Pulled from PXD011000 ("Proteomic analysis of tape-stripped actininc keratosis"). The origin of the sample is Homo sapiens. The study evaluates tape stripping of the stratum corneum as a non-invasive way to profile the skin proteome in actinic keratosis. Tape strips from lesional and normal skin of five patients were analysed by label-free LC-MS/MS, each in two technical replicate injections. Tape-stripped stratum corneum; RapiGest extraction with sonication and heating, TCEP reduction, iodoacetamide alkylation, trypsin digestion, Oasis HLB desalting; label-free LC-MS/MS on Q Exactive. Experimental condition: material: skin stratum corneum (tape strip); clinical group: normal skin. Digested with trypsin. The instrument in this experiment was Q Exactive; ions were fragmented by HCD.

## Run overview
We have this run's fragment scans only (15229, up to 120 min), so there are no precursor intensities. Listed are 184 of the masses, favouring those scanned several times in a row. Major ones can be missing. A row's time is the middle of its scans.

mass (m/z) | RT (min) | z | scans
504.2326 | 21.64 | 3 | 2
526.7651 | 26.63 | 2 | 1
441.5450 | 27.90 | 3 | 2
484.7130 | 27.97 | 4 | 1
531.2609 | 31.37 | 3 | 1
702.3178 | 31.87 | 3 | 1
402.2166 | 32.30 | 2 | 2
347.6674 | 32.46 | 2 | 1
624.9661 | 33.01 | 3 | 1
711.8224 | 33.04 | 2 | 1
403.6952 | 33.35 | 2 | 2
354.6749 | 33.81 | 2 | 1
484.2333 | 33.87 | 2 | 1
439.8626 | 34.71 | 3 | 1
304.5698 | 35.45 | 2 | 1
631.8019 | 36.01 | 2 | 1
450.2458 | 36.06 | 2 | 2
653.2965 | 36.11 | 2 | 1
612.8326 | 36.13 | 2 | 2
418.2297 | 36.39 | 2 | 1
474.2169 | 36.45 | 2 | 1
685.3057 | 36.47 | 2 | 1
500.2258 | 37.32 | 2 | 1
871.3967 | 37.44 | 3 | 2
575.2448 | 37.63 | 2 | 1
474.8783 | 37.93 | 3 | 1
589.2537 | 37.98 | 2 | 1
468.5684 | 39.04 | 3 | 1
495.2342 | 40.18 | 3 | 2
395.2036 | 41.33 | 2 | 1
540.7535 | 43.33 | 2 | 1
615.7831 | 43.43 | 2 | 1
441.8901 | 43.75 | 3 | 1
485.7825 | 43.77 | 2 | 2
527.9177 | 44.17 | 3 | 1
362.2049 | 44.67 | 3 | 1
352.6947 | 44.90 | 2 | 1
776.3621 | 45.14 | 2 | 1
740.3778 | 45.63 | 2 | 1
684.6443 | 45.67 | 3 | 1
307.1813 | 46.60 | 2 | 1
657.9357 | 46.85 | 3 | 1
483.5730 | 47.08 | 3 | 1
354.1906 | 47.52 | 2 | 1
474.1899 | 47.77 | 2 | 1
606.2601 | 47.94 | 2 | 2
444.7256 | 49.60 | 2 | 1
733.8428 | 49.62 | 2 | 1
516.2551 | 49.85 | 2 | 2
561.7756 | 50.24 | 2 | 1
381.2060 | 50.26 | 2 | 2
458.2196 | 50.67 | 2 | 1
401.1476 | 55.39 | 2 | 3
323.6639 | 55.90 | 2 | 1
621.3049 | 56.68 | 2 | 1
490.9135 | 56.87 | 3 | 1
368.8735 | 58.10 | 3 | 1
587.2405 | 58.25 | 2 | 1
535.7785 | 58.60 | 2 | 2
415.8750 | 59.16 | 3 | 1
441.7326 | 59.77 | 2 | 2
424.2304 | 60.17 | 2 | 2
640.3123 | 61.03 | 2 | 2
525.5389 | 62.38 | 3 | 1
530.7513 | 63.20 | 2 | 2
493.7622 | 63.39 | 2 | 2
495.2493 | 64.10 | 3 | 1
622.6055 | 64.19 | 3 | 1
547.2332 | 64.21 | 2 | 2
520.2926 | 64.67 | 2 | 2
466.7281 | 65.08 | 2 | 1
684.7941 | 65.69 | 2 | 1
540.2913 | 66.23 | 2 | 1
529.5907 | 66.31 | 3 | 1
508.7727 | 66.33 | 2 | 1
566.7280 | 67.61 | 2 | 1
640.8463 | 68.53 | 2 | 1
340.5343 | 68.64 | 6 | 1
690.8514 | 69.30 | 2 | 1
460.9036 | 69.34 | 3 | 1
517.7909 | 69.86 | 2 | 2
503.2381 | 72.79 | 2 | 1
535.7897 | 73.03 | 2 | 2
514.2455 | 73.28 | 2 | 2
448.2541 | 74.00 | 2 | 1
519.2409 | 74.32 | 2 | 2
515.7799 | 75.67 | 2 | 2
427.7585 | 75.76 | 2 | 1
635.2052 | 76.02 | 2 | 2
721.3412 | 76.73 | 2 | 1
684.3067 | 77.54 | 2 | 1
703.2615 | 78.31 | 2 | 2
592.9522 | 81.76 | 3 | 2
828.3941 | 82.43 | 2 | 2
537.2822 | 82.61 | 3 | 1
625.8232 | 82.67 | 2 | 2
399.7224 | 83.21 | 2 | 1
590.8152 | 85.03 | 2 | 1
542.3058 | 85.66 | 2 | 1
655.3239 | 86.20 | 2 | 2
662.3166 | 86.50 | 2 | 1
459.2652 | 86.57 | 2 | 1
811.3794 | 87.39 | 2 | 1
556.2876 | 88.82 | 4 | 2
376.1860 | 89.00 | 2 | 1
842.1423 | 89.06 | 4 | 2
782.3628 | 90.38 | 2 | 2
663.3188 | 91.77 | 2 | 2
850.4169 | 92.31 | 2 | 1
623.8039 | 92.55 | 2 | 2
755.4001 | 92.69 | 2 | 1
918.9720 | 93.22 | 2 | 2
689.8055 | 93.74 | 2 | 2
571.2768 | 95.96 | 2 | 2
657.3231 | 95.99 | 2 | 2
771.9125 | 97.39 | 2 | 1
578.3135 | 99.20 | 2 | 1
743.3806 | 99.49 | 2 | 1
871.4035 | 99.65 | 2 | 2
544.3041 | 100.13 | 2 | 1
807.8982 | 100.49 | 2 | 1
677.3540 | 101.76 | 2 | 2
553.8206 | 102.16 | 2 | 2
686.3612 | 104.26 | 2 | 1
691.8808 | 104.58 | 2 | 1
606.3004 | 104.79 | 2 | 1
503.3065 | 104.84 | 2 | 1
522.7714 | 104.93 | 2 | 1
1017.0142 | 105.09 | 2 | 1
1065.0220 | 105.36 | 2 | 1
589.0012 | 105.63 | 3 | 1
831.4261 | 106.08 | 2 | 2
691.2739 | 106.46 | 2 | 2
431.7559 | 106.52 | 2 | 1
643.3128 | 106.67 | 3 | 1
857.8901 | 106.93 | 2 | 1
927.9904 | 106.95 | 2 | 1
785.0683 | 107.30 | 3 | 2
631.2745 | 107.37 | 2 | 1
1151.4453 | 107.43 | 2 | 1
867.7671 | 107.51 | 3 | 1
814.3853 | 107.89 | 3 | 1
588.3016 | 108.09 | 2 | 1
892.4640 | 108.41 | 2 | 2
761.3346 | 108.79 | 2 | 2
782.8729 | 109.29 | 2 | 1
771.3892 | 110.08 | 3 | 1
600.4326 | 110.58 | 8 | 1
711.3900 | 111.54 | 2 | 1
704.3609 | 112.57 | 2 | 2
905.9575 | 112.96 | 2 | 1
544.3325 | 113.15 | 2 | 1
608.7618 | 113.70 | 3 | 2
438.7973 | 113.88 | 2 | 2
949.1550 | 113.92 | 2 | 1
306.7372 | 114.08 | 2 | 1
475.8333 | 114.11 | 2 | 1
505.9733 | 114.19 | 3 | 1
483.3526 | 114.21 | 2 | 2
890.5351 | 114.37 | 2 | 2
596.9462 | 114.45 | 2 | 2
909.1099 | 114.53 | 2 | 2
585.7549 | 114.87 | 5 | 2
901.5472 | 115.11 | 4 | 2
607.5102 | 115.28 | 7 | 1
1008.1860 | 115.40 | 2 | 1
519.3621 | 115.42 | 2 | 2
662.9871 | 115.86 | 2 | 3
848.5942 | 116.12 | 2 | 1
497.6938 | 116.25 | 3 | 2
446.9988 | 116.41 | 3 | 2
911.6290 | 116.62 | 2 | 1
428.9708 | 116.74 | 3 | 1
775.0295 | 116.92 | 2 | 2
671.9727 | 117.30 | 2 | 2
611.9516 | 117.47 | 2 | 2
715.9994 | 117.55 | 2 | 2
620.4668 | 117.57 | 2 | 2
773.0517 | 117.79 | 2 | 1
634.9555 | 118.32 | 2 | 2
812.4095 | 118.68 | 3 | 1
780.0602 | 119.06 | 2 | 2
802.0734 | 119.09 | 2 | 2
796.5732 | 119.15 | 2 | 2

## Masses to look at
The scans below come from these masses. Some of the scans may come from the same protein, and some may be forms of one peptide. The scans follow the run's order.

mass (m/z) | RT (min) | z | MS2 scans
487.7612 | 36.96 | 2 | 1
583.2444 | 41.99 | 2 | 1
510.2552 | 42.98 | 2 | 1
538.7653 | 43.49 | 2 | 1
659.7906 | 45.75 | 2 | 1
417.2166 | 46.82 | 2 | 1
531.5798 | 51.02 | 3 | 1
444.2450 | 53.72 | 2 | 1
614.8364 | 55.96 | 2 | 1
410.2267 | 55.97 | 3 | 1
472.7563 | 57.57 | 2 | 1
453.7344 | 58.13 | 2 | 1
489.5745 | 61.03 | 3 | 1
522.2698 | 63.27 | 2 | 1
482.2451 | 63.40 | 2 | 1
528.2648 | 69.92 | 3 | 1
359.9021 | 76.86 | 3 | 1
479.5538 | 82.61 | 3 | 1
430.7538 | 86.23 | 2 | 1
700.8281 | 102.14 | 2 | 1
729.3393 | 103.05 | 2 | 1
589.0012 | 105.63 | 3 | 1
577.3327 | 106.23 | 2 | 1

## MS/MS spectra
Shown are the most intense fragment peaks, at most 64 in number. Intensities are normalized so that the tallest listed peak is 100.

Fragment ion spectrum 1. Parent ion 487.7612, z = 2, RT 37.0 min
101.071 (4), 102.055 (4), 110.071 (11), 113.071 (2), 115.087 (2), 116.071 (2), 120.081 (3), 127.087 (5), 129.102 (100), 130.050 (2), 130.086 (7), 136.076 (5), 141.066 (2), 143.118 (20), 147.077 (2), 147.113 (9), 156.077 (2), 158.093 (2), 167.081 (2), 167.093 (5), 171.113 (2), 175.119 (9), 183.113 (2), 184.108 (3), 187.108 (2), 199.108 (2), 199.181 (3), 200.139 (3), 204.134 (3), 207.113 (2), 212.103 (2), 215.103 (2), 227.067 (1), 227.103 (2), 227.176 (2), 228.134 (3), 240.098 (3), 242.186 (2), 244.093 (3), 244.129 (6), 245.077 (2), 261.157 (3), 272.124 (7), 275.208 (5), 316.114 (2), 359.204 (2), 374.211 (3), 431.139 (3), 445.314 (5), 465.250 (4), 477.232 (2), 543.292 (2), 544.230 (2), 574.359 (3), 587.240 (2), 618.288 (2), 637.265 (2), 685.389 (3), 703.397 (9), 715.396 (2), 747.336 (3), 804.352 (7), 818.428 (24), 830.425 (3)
Candidates:
1. [Carbamidomethyl]-VDEEGLKK [0.90]
Fragment matches:
147.11: y1
275.21: y2
445.31: y4
574.36: y5
703.40: y6
818.43: y7
272.12: b2
130.09: y1-NH3
685.39: y6-H2O
129.10: a1
244.13: a2
143.12: int GL-CO
171.11: int GL
227.07: int DE-H2O
242.19: int LK
245.08: int DE
316.11: int EEG
431.14: int DEEG
102.06: immonium E

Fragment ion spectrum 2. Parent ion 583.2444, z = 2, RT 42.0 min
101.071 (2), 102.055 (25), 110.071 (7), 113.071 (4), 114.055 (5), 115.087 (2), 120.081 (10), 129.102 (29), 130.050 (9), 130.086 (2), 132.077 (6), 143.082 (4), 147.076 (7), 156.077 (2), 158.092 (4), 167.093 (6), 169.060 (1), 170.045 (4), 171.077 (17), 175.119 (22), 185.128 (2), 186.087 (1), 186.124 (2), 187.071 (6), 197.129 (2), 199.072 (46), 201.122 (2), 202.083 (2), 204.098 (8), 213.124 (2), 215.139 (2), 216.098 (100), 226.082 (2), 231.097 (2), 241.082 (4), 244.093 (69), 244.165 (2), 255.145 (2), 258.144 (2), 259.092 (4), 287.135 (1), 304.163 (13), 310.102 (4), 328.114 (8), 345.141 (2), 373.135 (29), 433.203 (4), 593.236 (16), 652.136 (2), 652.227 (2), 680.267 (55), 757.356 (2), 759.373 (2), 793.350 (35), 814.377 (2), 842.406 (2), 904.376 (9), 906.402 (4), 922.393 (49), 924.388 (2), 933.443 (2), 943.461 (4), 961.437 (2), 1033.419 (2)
Candidates:
1. [Carbamidomethyl]-GEELSC[Carbamidomethyl]EER [0.65]
2. GE[Carbamidomethyl]ELSC[Carbamidomethyl]EER [0.05]
Fragment matches (best match):
175.12: y1
304.16: y2
433.20: y3
593.24: y4
680.27: y5
793.35: y6
922.39: y7
244.09: b2
373.14: b3
158.09: y1-NH3
287.14: y2-NH3
904.38: y7-H2O
1033.42: y8-H2O
226.08: b2-H2O
216.10: a2
345.14: a3
201.12: int LS
231.10: int EE-CO
241.08: int EE-H2O
259.09: int EE
102.06: immonium E

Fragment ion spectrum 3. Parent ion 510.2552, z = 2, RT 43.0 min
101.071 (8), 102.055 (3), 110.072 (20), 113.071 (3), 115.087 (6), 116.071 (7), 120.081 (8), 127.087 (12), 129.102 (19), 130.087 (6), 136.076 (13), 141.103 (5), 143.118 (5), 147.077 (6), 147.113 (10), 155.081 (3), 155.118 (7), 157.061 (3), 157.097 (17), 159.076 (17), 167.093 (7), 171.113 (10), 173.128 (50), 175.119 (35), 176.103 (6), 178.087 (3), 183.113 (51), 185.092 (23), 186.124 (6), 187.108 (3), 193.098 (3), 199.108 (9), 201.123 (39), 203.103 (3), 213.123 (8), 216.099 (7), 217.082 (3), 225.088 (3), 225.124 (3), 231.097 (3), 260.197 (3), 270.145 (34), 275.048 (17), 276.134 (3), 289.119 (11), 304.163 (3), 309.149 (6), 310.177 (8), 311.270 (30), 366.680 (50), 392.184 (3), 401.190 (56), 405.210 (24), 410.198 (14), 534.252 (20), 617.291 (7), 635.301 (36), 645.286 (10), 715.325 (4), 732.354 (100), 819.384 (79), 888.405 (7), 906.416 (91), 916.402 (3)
Candidates:
1. ISSPTETER [0.99]
Fragment matches:
175.12: y1
304.16: y2
405.21: y3
534.25: y4
635.30: y5
732.35: y6
366.68: y6(2+)
819.38: y7
410.20: y7(2+)
906.42: y8
201.12: b2
617.29: y5-H2O
309.15: y5-H2O(2+)
715.33: y6-NH3
401.19: y7-H2O(2+)
888.41: y8-H2O
183.11: b2-H2O
270.15: b3-H2O
173.13: a2
157.10: int SP-CO
171.11: int PT-CO
185.09: int SP
199.11: int PT
203.10: int TE-CO
231.10: int TE
102.06: immonium E

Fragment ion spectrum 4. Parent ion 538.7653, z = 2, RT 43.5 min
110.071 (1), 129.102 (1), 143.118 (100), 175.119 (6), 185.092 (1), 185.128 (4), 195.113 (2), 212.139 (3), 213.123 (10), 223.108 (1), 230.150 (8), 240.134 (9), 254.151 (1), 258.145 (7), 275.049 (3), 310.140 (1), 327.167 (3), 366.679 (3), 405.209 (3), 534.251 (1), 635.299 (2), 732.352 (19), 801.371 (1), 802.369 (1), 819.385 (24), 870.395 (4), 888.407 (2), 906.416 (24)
Compared with scan 3, the neutral mass is about 57.02 Da heavier. The peaks in common include scan 3's y1, y3, y4, y5, y6, y6(2+), y7 and y8. Shifted by that mass: that scan's b2 to 258.15.
Candidates:
1. [Carbamidomethyl]-ISSPTETER [0.80]
Fragment matches:
175.12: y1
405.21: y3
534.25: y4
635.30: y5
732.35: y6
366.68: y6(2+)
819.39: y7
906.42: y8
258.15: b2
801.37: y7-H2O
888.41: y8-H2O
240.13: b2-H2O
327.17: b3-H2O
143.12: a1
230.15: a2
185.09: int SP

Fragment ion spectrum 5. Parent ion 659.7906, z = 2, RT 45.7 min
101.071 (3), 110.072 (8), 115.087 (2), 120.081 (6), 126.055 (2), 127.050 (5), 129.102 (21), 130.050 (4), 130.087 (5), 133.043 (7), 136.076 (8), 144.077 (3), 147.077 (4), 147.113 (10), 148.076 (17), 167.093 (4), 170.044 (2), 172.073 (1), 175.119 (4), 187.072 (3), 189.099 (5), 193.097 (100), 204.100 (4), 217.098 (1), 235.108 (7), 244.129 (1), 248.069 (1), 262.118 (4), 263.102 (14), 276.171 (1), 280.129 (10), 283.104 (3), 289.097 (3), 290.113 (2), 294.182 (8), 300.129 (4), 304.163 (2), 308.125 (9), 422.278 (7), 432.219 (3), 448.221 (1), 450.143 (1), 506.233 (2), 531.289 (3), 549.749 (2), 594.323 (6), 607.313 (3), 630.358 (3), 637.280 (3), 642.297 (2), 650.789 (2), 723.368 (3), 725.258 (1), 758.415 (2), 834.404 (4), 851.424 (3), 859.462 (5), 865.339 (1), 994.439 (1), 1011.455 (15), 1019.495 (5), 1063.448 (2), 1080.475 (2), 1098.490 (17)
Candidates:
1. [Carbamidomethyl]-YSC[Carbamidomethyl]QEGDKFK [0.75]
Fragment matches:
147.11: y1
294.18: y2
422.28: y3
594.32: y5
723.37: y6
851.42: y7
1011.46: y8
506.23: y8(2+)
1098.49: y9
549.75: y9(2+)
308.13: b2
725.26: b5
129.10: y1-H2O
130.09: y1-NH3
276.17: y2-H2O
834.40: y7-NH3
994.44: y8-NH3
1080.48: y9-H2O
290.11: b2-H2O
450.14: b3-H2O
193.10: a1
280.13: a2
650.79: precursor-H2O(2+)
187.07: int EG
244.13: int DK
248.07: int SC[Carbamidomethyl]
289.10: int C[Carbamidomethyl]Q
448.22: int GDKF
101.07: immonium Q
120.08: immonium F
133.04: immonium C(cam)
136.08: immonium Y

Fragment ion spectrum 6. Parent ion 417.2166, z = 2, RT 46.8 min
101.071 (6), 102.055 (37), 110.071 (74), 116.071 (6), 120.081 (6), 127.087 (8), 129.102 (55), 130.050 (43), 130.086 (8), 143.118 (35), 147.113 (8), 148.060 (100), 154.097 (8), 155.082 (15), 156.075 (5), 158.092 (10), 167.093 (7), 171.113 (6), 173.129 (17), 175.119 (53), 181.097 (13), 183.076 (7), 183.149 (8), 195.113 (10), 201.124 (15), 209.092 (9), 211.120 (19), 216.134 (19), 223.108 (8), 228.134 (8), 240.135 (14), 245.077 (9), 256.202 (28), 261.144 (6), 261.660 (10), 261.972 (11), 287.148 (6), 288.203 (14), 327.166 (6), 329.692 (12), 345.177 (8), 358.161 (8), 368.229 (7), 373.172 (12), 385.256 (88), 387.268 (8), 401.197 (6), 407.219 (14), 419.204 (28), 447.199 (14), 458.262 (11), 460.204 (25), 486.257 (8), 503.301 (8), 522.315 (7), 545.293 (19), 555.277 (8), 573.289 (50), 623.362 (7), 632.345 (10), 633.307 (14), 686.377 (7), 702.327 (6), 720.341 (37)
Candidates:
1. LSKEDIE [0.95]
Fragment matches:
148.06: y1
261.14: y2
633.31: y5
720.34: y6
201.12: b2
458.26: b4
573.29: b5
287.15: b5(2+)
686.38: b6
130.05: y1-H2O
358.16: y3-H2O
702.33: y6-H2O
555.28: b5-H2O
173.13: a2
545.29: a5
327.17: int SKE-H2O
345.18: int SKE
373.17: int KED
460.20: int SKED
486.26: int KEDI
102.06: immonium E

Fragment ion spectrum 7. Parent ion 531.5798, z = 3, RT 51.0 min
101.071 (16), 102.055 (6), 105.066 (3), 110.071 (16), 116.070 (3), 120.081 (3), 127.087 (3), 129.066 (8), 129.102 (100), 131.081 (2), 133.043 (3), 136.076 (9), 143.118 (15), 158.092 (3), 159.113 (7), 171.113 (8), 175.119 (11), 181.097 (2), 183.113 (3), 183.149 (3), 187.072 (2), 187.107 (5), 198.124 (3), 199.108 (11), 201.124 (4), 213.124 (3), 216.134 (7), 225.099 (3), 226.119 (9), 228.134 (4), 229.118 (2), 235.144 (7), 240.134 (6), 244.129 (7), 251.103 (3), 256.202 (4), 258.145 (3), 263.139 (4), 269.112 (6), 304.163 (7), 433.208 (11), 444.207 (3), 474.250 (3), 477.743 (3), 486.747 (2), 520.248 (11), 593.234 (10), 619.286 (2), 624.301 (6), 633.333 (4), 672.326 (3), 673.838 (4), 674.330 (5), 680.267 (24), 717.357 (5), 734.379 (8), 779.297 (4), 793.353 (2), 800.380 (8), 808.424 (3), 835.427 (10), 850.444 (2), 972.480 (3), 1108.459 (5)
Candidates:
1. GAVEKGEELSC[Carbamidomethyl]EER [0.99]
Fragment matches:
175.12: y1
304.16: y2
433.21: y3
593.23: y4
680.27: y5
793.35: y6
1108.46: y9
129.07: b2
228.13: b3
800.38: b8
158.09: y1-NH3
263.14: b6-NH3(2+)
101.07: a2
444.21: int EKGE
102.06: immonium E
133.04: immonium C(cam)

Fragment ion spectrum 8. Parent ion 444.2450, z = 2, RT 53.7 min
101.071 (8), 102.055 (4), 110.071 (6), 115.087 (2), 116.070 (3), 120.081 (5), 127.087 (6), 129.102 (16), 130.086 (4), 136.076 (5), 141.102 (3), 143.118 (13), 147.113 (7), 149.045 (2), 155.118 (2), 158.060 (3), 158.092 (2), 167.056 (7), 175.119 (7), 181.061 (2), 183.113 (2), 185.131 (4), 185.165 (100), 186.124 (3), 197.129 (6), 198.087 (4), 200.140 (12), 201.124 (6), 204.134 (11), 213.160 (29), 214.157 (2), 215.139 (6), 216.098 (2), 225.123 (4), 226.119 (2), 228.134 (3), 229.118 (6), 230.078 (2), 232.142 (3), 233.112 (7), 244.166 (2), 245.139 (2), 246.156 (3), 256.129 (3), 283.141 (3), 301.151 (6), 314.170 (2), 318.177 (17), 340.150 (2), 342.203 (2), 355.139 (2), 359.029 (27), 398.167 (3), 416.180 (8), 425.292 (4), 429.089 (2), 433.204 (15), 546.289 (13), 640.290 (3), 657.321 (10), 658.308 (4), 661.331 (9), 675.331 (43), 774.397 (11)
Candidates:
1. LVEIDNGK [0.99]
Fragment matches:
147.11: y1
204.13: y2
318.18: y3
433.20: y4
546.29: y5
675.33: y6
774.40: y7
213.16: b2
342.20: b3
129.10: y1-H2O
130.09: y1-NH3
186.12: y2-H2O
301.15: y3-NH3
416.18: y4-NH3
657.32: y6-H2O
658.31: y6-NH3
185.17: a2
201.12: int VE-CO
229.12: int VE
230.08: int DN
102.06: immonium E

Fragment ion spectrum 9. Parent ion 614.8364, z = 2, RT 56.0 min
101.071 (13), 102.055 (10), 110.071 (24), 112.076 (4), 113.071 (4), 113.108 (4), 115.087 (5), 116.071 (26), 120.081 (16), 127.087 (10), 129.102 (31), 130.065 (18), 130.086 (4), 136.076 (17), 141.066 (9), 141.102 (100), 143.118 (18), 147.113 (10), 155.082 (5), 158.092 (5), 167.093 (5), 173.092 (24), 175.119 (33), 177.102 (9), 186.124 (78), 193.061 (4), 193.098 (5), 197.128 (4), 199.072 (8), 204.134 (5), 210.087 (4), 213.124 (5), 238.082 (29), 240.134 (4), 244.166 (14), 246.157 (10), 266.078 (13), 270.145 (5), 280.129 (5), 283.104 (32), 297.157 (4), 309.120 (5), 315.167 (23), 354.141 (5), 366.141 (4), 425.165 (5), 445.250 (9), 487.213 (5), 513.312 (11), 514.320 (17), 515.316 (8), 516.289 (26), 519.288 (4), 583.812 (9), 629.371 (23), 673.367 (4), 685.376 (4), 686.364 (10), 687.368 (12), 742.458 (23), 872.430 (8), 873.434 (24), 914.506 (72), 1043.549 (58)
Candidates:
1. [Carbamidomethyl]-KEGDLIAAQAR [0.85]
Fragment matches:
175.12: y1
246.16: y2
445.25: y4
516.29: y5
629.37: y6
742.46: y7
914.51: y9
1043.55: y10
186.12: b1
315.17: b2
487.21: b4
158.09: y1-NH3
297.16: b2-H2O
101.07: immonium Q
102.06: immonium E

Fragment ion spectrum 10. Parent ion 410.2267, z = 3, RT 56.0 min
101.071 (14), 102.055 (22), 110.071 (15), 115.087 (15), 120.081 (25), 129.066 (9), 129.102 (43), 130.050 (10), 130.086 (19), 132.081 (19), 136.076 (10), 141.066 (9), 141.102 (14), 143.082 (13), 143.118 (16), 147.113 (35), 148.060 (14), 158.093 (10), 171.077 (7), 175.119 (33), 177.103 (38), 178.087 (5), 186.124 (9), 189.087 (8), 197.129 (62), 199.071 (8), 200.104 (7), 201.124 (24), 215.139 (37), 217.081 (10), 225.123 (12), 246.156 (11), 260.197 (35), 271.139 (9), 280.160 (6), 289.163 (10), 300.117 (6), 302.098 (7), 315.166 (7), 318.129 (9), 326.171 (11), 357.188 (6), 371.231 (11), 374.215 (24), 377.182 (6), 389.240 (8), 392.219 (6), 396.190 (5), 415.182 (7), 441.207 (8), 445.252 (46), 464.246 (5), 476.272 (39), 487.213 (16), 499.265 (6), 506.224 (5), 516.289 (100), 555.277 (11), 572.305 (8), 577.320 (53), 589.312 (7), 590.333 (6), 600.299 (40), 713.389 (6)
Same neutral mass as scan 9, in a different charge state and at about the same time. A modification may sit on another residue here, which would move the fragments between the two sites. The peaks in common include scan 9's b2, b4, y1, y2, y4 and y5.
Candidates:
1. KE[Carbamidomethyl]GDLIAAQAR [0.50]
2. [Carbamidomethyl]-KEGDLIAAQAR [0.10]
3. KEGD[Carbamidomethyl]LIAAQAR [0.10]
Fragment matches (best match):
175.12: y1
246.16: y2
374.22: y3
445.25: y4
516.29: y5
315.17: b2
487.21: b4
600.30: b5
713.39: b6
158.09: y1-NH3
499.27: y5-NH3
178.09: b3-NH3(2+)
572.31: a5
271.14: int AAQ
101.07: immonium Q

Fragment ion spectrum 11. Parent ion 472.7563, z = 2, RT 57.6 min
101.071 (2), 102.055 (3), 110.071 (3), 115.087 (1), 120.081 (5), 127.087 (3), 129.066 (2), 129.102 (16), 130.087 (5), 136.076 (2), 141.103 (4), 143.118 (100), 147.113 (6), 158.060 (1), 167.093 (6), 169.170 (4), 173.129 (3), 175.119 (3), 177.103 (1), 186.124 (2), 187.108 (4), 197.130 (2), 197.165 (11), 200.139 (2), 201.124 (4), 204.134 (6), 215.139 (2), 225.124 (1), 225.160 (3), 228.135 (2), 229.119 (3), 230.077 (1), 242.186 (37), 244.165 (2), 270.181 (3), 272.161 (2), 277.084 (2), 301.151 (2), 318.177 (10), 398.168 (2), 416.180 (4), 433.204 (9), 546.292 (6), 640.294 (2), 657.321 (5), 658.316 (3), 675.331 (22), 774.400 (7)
Against scan 8, the neutral mass is about 57.02 Da heavier. Shared peaks include that scan's y1, y2, y3, y4, y5, y6 and y7. Moved by the same mass: scan 8's b2 to 270.18.
Candidates:
1. [Carbamidomethyl]-LVEIDNGK [0.90]
Fragment matches:
147.11: y1
204.13: y2
318.18: y3
433.20: y4
546.29: y5
675.33: y6
774.40: y7
270.18: b2
129.10: y1-H2O
130.09: y1-NH3
186.12: y2-H2O
187.11: y2-NH3
301.15: y3-NH3
416.18: y4-NH3
657.32: y6-H2O
143.12: a1
242.19: a2
201.12: int VE-CO
229.12: int VE
230.08: int DN
102.06: immonium E

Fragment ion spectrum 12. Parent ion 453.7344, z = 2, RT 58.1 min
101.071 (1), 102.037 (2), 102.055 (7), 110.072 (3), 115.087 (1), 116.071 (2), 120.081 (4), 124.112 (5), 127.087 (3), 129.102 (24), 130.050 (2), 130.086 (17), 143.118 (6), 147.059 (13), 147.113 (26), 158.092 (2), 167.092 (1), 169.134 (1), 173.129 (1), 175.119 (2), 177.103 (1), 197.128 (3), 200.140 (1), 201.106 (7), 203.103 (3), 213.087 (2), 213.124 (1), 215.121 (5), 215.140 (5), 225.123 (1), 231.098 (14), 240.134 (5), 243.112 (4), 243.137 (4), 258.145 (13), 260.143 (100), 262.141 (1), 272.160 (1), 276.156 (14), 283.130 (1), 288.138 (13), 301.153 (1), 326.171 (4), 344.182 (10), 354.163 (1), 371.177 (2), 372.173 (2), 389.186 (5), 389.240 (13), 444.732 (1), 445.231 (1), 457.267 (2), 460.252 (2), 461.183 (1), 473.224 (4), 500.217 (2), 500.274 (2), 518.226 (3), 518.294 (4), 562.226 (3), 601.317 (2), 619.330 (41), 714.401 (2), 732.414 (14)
Candidates:
1. ELM[Oxidation]QLEK [0.30]
2. KMEELEK [0.20]
3. EKMEEIK [0.05]
Fragment matches (best match):
147.11: y1
276.16: y2
389.24: y3
243.14: b2
518.23: b4
129.10: y1-H2O
130.09: y1-NH3
258.15: y2-H2O
500.27: y4-NH3
225.12: b2-H2O
326.17: b3-CH4SO
500.22: b4-H2O
102.06: a1
215.14: a2
444.73: precursor-H2O(2+)
389.19: int LM[Oxidation]Q
101.07: immonium Q
445.23: precursor-H2O(2+)+i

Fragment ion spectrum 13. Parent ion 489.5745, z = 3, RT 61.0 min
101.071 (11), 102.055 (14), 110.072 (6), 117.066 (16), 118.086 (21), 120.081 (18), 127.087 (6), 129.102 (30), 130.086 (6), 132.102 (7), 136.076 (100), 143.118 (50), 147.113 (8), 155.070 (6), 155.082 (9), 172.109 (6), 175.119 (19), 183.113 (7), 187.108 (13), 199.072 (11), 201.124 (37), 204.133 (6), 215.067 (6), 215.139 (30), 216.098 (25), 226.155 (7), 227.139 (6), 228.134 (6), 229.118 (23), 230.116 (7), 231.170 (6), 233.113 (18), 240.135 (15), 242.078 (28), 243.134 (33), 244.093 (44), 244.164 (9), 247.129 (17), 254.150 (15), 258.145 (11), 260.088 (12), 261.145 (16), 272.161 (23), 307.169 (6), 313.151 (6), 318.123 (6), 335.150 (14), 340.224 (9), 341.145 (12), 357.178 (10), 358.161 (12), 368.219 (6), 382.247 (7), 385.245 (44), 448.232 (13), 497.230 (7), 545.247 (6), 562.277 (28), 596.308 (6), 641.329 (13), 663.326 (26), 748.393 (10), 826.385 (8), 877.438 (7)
Candidates:
1. [Carbamidomethyl]-SDKPGVYTNIC[Carbamidomethyl]R [0.65]
Fragment matches:
175.12: y1
335.15: y2
448.23: y3
562.28: y4
663.33: y5
826.39: y6
260.09: b2
641.33: b6
318.12: y2-NH3
545.25: y4-NH3
242.08: b2-H2O
117.07: a1
254.15: int PGV
382.25: int KPGV
136.08: immonium Y

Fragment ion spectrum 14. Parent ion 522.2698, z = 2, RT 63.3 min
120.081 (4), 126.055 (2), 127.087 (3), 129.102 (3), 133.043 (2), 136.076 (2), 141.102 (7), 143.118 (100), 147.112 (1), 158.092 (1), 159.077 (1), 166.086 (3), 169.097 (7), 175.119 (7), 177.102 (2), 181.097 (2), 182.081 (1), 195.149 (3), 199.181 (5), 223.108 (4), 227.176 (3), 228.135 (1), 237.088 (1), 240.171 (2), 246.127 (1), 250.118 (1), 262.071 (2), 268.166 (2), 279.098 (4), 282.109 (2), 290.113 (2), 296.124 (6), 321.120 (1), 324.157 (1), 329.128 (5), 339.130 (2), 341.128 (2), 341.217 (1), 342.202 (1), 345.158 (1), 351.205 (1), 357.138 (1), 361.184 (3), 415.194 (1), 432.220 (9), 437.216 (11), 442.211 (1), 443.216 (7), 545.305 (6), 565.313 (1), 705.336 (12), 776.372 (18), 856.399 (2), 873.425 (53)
Candidates:
1. [Carbamidomethyl]-IPAC[Carbamidomethyl]IAGER [0.90]
Fragment matches:
175.12: y1
361.18: y3
432.22: y4
545.31: y5
705.34: y6
776.37: y7
873.43: y8
437.22: y8(2+)
268.17: b2
158.09: y1-NH3
415.19: y4-NH3
856.40: y8-NH3
143.12: a1
240.17: a2
141.10: int PA-CO
169.10: int PA
329.13: int PAC[Carbamidomethyl]
345.16: int AC[Carbamidomethyl]I
442.21: int PAC[Carbamidomethyl]I
133.04: immonium C(cam)

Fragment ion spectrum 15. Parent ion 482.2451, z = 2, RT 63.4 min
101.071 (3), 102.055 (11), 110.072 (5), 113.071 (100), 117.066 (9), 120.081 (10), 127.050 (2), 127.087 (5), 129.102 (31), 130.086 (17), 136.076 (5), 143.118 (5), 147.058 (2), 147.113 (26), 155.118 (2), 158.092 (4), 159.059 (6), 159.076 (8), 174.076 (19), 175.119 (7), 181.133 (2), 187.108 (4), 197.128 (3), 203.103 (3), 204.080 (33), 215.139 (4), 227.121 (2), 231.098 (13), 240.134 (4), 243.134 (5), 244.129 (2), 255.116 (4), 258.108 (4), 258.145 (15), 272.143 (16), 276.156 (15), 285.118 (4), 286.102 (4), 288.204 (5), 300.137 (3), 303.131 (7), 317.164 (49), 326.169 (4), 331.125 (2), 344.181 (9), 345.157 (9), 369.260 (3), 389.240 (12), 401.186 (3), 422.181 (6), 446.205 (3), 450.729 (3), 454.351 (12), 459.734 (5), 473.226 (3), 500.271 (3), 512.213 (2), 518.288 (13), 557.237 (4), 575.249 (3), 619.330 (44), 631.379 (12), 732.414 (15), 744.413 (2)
Candidates:
1. [Carbamidomethyl]-KMEELEK [0.55]
2. KM[Carbamidomethyl]EELEK [0.10]
Fragment matches (best match):
147.11: y1
276.16: y2
389.24: y3
518.29: y4
317.16: b2
446.21: b3
575.25: b4
129.10: y1-H2O
130.09: y1-NH3
258.15: y2-H2O
500.27: y4-H2O
300.14: b2-NH3
557.24: b4-H2O
102.06: immonium E

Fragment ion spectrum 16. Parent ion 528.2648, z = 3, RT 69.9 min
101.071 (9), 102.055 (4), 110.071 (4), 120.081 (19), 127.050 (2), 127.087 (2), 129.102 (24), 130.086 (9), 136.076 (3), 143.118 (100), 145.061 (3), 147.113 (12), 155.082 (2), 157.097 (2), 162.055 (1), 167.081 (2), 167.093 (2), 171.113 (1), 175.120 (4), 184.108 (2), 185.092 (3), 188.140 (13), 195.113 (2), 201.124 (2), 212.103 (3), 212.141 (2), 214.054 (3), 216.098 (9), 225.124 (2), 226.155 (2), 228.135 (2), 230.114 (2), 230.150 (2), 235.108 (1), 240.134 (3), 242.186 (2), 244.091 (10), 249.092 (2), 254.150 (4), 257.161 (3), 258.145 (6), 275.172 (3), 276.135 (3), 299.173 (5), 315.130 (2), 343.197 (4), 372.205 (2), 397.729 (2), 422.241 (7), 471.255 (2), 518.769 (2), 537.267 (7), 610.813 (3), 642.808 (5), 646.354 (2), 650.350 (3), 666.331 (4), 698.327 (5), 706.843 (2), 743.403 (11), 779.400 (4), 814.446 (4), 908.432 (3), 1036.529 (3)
Candidates:
1. [Carbamidomethyl]-LQTM[Oxidation]KEELDFQK [0.85]
Fragment matches:
147.11: y1
275.17: y2
422.24: y3
537.27: y4
650.35: y5
779.40: y6
908.43: y7
1036.53: y8
518.77: y8(2+)
642.81: y10(2+)
706.84: y11(2+)
171.11: b1
299.17: b2
129.10: y1-H2O
130.09: y1-NH3
257.16: y2-H2O
258.15: y2-NH3
610.81: y10-CH4SO(2+)
698.33: y11-NH3(2+)
143.12: a1
212.10: int QT-H2O
230.11: int QT
249.09: int TM[Oxidation]
276.14: int FQ
101.07: immonium Q
102.06: immonium E
120.08: immonium F

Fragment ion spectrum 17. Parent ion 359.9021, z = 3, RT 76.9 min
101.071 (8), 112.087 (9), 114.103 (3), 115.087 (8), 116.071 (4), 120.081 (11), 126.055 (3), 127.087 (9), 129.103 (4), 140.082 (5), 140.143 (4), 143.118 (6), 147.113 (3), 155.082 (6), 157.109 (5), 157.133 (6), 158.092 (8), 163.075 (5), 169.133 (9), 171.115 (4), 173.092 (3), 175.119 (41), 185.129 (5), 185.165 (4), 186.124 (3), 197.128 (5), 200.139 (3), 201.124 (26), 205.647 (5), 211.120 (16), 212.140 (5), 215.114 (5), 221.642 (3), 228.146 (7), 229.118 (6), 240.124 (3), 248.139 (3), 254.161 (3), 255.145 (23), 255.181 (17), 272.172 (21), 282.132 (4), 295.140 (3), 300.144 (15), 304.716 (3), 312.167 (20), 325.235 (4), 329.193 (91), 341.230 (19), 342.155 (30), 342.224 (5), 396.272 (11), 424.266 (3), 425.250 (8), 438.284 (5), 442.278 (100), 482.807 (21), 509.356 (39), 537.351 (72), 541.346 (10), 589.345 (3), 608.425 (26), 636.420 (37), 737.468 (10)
Candidates:
1. LARPVVLGPR [0.99]
Fragment matches:
175.12: y1
272.17: y2
329.19: y3
442.28: y4
221.64: y4(2+)
541.35: y5
737.47: y7
482.81: y9(2+)
185.13: b2
341.23: b3
438.28: b4
537.35: b5
636.42: b6
157.11: y1-H2O
158.09: y1-NH3
254.16: y2-H2O
255.15: y2-NH3
312.17: y3-NH3
424.27: y4-H2O
425.25: y4-NH3
157.13: a2
509.36: a5
608.43: a6
127.09: int GP-CO
155.08: int GP
169.13: int PV-CO
197.13: int PV
228.15: int AR
112.09: immonium R-NH3

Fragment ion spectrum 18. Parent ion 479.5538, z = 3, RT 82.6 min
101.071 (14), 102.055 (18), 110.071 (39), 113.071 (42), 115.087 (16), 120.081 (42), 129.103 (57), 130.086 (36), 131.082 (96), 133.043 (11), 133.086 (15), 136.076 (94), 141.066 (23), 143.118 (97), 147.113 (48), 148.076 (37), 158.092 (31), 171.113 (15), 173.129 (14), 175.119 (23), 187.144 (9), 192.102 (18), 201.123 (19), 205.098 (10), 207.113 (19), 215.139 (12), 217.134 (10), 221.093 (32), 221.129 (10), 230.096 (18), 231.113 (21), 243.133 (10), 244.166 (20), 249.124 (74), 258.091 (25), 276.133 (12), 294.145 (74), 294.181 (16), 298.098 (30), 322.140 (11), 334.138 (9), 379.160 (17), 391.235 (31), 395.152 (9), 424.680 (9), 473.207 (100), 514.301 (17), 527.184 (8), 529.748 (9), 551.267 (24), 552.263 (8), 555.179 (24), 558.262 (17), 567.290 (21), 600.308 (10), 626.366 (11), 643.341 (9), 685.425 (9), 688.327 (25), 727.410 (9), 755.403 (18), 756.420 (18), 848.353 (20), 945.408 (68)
Candidates:
1. [Carbamidomethyl]-TYGLPC[Carbamidomethyl]HC[Carbamidomethyl]PFK [0.70]
Fragment matches:
147.11: y1
294.18: y2
391.24: y3
551.27: y4
276.13: y4(2+)
688.33: y5
848.35: y6
424.68: y6(2+)
945.41: y7
473.21: y7(2+)
529.75: y8(2+)
558.26: y9(2+)
322.14: b2
379.16: b3
129.10: y1-H2O
130.09: y1-NH3
131.08: a1
294.15: a2
143.12: int GL-CO
171.11: int GL
221.09: int YG
230.10: int PC[Carbamidomethyl]-CO
258.09: int PC[Carbamidomethyl]
298.10: int C[Carbamidomethyl]H
395.15: int PC[Carbamidomethyl]H
555.18: int PC[Carbamidomethyl]HC[Carbamidomethyl]
110.07: immonium H
120.08: immonium F
133.04: immonium C(cam)
136.08: immonium Y

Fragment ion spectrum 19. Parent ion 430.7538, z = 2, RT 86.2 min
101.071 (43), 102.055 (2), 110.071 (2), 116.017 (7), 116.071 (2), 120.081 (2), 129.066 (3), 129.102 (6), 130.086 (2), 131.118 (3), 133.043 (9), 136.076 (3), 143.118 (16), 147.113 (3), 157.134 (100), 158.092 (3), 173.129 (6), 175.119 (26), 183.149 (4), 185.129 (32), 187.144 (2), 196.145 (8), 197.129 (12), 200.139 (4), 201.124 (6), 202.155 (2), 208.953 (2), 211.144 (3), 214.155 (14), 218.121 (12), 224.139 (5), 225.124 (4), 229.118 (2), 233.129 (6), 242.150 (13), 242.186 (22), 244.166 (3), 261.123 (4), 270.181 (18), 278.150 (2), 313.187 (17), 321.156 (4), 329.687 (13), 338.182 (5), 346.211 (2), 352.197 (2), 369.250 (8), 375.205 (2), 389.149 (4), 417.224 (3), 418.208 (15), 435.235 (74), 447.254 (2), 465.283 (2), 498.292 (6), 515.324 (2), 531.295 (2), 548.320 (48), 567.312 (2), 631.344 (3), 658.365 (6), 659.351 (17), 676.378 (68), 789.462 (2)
Candidates:
1. ALQLPYR [0.99]
Fragment matches:
175.12: y1
338.18: y2
435.24: y3
548.32: y4
676.38: y5
789.46: y6
185.13: b2
313.19: b3
158.09: y1-NH3
321.16: y2-NH3
417.22: y3-H2O
418.21: y3-NH3
531.30: y4-NH3
659.35: y5-NH3
157.13: a2
183.15: int LP-CO
211.14: int LP
214.16: int LQ-CO
233.13: int PY-CO
242.15: int LQ
261.12: int PY
101.07: immonium Q
136.08: immonium Y

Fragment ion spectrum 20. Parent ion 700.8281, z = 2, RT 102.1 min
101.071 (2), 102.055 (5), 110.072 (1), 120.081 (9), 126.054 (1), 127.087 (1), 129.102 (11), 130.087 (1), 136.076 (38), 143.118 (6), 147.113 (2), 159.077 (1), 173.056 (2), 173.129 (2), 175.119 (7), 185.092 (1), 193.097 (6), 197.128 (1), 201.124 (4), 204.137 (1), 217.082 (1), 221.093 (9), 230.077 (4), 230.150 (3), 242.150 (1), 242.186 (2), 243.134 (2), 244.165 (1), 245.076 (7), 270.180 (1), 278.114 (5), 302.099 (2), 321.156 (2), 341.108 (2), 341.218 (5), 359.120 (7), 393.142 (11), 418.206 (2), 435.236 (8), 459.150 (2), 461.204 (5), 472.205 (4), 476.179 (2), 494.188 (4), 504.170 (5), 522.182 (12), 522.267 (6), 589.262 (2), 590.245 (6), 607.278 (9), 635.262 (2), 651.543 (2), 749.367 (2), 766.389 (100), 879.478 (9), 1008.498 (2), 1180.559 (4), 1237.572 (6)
Candidates:
1. YGGDEIPFSPYR [0.99]
Fragment matches:
175.12: y1
435.24: y3
522.27: y4
766.39: y6
879.48: y7
1180.56: y10
1237.57: y11
221.09: b2
278.11: b3
393.14: b4
522.18: b5
635.26: b6
321.16: y2-NH3
418.21: y3-NH3
749.37: y6-NH3
504.17: b5-H2O
193.10: a2
494.19: a5
173.06: int GD
185.09: int SP
217.08: int DE-CO
230.08: int GGD
243.13: int EI
245.08: int DE
302.10: int GDE
359.12: int GGDE
102.06: immonium E
120.08: immonium F
136.08: immonium Y

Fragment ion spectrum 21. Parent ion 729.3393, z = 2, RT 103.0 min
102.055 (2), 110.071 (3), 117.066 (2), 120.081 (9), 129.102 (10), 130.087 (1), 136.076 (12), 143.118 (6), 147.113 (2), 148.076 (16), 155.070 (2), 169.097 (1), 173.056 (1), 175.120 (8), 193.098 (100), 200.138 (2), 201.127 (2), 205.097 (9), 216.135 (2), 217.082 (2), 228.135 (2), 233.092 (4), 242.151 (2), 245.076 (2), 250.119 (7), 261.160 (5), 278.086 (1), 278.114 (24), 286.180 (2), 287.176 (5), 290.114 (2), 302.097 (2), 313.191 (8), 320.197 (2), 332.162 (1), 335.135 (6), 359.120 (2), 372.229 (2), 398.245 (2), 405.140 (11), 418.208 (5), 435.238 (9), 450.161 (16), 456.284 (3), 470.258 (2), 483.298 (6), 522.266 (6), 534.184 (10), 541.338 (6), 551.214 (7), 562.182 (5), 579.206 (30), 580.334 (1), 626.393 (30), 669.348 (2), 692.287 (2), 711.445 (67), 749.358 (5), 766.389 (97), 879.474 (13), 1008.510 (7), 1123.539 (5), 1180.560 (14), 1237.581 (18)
Compared with scan 20, this peptide measures about 57.02 Da heavier. Shared peaks include scan 20's y1, y3, y4, y6, y7, y10 and y11. Shifted by that mass: scan 20's b2 to 278.11, b3 to 335.14, b4 to 450.16, b5 to 579.21, b6 to 692.29.
Candidates:
1. [Carbamidomethyl]-YGGDEIPFSPYR [0.85]
Fragment matches:
175.12: y1
435.24: y3
522.27: y4
766.39: y6
879.47: y7
1008.51: y8
1123.54: y9
1180.56: y10
1237.58: y11
278.11: b2
335.14: b3
450.16: b4
579.21: b5
692.29: b6
418.21: y3-NH3
749.36: y6-NH3
193.10: a1
250.12: a2
551.21: a5
173.06: int GD
217.08: int DE-CO
245.08: int DE
302.10: int GDE
332.16: int PFS
359.12: int GGDE
102.06: immonium E
120.08: immonium F
136.08: immonium Y

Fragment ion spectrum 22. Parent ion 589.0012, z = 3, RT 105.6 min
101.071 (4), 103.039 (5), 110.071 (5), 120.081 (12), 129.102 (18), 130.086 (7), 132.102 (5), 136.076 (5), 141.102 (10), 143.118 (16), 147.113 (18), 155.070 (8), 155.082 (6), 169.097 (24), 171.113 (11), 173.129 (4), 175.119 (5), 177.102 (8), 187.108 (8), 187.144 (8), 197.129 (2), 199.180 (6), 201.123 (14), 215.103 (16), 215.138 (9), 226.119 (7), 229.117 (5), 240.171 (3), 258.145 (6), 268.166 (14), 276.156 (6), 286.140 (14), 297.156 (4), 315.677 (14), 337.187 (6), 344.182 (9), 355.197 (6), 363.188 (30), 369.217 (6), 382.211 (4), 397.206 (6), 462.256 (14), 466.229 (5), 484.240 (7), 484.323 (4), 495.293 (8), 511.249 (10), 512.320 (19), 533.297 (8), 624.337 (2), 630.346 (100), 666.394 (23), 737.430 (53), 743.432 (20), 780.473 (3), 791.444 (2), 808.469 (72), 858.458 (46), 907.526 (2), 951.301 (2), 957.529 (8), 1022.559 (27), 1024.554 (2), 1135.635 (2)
Candidates:
1. KGVNLPGAAVDLPAVSEK [0.99]
Fragment matches:
147.11: y1
276.16: y2
363.19: y3
462.26: y4
533.30: y5
630.35: y6
315.68: y6(2+)
743.43: y7
858.46: y8
957.53: y9
512.32: b5
666.39: b7
737.43: b8
369.22: b8(2+)
808.47: b9
1022.56: b11
129.10: y1-H2O
130.09: y1-NH3
258.15: y2-H2O
169.10: b2-NH3
268.17: b3-NH3
382.21: b4-NH3
495.29: b5-NH3
791.44: b9-NH3
484.32: a5
780.47: a9
143.12: int AV-CO
155.08: int PG
171.11: int AV
187.11: int VS
201.12: int DL-CO
215.10: int VD
226.12: int PGA
229.12: int DL
286.14: int AVD
297.16: int PGAA
355.20: int PAVS
397.21: int DLPA
484.24: int PAVSE
511.25: int PGAAVD

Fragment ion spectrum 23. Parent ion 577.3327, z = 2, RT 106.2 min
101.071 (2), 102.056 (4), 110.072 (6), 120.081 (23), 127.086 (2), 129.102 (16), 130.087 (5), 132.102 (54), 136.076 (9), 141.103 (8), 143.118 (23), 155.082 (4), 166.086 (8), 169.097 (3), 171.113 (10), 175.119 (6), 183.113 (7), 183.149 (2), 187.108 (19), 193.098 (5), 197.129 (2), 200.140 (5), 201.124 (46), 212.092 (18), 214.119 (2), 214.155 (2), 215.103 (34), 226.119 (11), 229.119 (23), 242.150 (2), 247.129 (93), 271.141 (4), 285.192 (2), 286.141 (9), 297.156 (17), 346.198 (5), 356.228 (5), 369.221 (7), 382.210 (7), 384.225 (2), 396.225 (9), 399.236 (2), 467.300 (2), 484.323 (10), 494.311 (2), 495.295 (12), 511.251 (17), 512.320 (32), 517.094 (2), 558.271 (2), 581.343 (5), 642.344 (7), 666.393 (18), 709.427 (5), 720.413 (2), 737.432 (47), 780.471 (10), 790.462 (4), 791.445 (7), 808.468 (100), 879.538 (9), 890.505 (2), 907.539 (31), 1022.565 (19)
Against scan 22, the neutral mass is about 611.33 Da lighter. The peaks in common include scan 22's b5, b7, b8, b8(2+), b9 and b11. Shifted by that mass: scan 22's y7 to 132.10 (y1 here), y8 to 247.13 (y2 here), y9 to 346.20 (y3 here).
Candidates:
1. KGVNLPGAAVDL [0.99]
Fragment matches:
132.10: y1
247.13: y2
346.20: y3
642.34: y7
285.19: b3
399.24: b4
512.32: b5
666.39: b7
737.43: b8
369.22: b8(2+)
808.47: b9
907.54: b10
1022.57: b11
229.12: y2-H2O
169.10: b2-NH3
382.21: b4-NH3
494.31: b5-H2O
495.30: b5-NH3
790.46: b9-H2O
791.45: b9-NH3
396.23: b9-NH3(2+)
890.51: b10-NH3
484.32: a5
780.47: a9
879.54: a10
127.09: int PG-CO
143.12: int AV-CO
155.08: int PG
171.11: int AV
187.11: int VD-CO
214.12: int VN
215.10: int VD
226.12: int PGA
242.15: int AAV
271.14: int GVN
286.14: int AVD
297.16: int PGAA
384.23: int GVNL
511.25: int PGAAVD

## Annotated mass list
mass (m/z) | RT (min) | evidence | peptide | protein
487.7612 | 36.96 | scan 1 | [Carbamidomethyl]-VDEEGLKK | S100A2
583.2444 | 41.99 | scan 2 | [Carbamidomethyl]-GEELSC[Carbamidomethyl]EER (uncertain) | SFN, if the peptide is right
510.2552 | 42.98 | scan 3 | ISSPTETER | S100A11
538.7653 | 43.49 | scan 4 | [Carbamidomethyl]-ISSPTETER (uncertain) | S100A11, if the peptide is right
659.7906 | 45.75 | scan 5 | [Carbamidomethyl]-YSC[Carbamidomethyl]QEGDKFK (uncertain) | S100A2, if the peptide is right
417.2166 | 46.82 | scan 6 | LSKEDIE | HSPA8
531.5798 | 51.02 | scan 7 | GAVEKGEELSC[Carbamidomethyl]EER | SFN
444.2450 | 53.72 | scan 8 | LVEIDNGK | LMNA
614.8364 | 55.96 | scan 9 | [Carbamidomethyl]-KEGDLIAAQAR | LMNA
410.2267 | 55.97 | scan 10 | KE[Carbamidomethyl]GDLIAAQAR (uncertain) | LMNA, if the peptide is right
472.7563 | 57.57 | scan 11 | [Carbamidomethyl]-LVEIDNGK | LMNA
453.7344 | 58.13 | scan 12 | ELM[Oxidation]QLEK (only a guess) | -
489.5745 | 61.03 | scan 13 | [Carbamidomethyl]-SDKPGVYTNIC[Carbamidomethyl]R (uncertain) | KLK8, if the peptide is right
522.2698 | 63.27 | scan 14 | [Carbamidomethyl]-IPAC[Carbamidomethyl]IAGER | DEFA3 (or a close relative)
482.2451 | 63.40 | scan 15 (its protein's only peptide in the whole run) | [Carbamidomethyl]-KMEELEK (uncertain) | POLR3G, if the peptide is right (rests on one peptide)
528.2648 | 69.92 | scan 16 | [Carbamidomethyl]-LQTM[Oxidation]KEELDFQK | LMNA
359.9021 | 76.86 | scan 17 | LARPVVLGPR | KLK10
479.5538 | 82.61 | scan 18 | [Carbamidomethyl]-TYGLPC[Carbamidomethyl]HC[Carbamidomethyl]PFK (uncertain) | GM2A, if the peptide is right
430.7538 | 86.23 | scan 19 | ALQLPYR | KLK10
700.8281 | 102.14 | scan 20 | YGGDEIPFSPYR | FLNA
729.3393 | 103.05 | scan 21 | [Carbamidomethyl]-YGGDEIPFSPYR | FLNA
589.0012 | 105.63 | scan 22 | KGVNLPGAAVDLPAVSEK | PKM
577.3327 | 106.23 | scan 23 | KGVNLPGAAVDL | PKM

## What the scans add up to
- Scans 8, 9, 11 and 16: 3 peptides of Prelamin-A/C (LMNA, P02545). These scans cover residues 123-133, 197-208 and 226-233 of its 664 residues. Scan 10 may belong here too.
- Scans 17 and 19: 2 peptides of Kallikrein-10 (KLK10, O43240). These scans cover residues 143-152 and 155-161 of its 276 residues.
- Scans 22 and 23: 2 peptides of Pyruvate kinase PKM (PKM, P14618). These scans cover residues 207-224 of its 531 residues.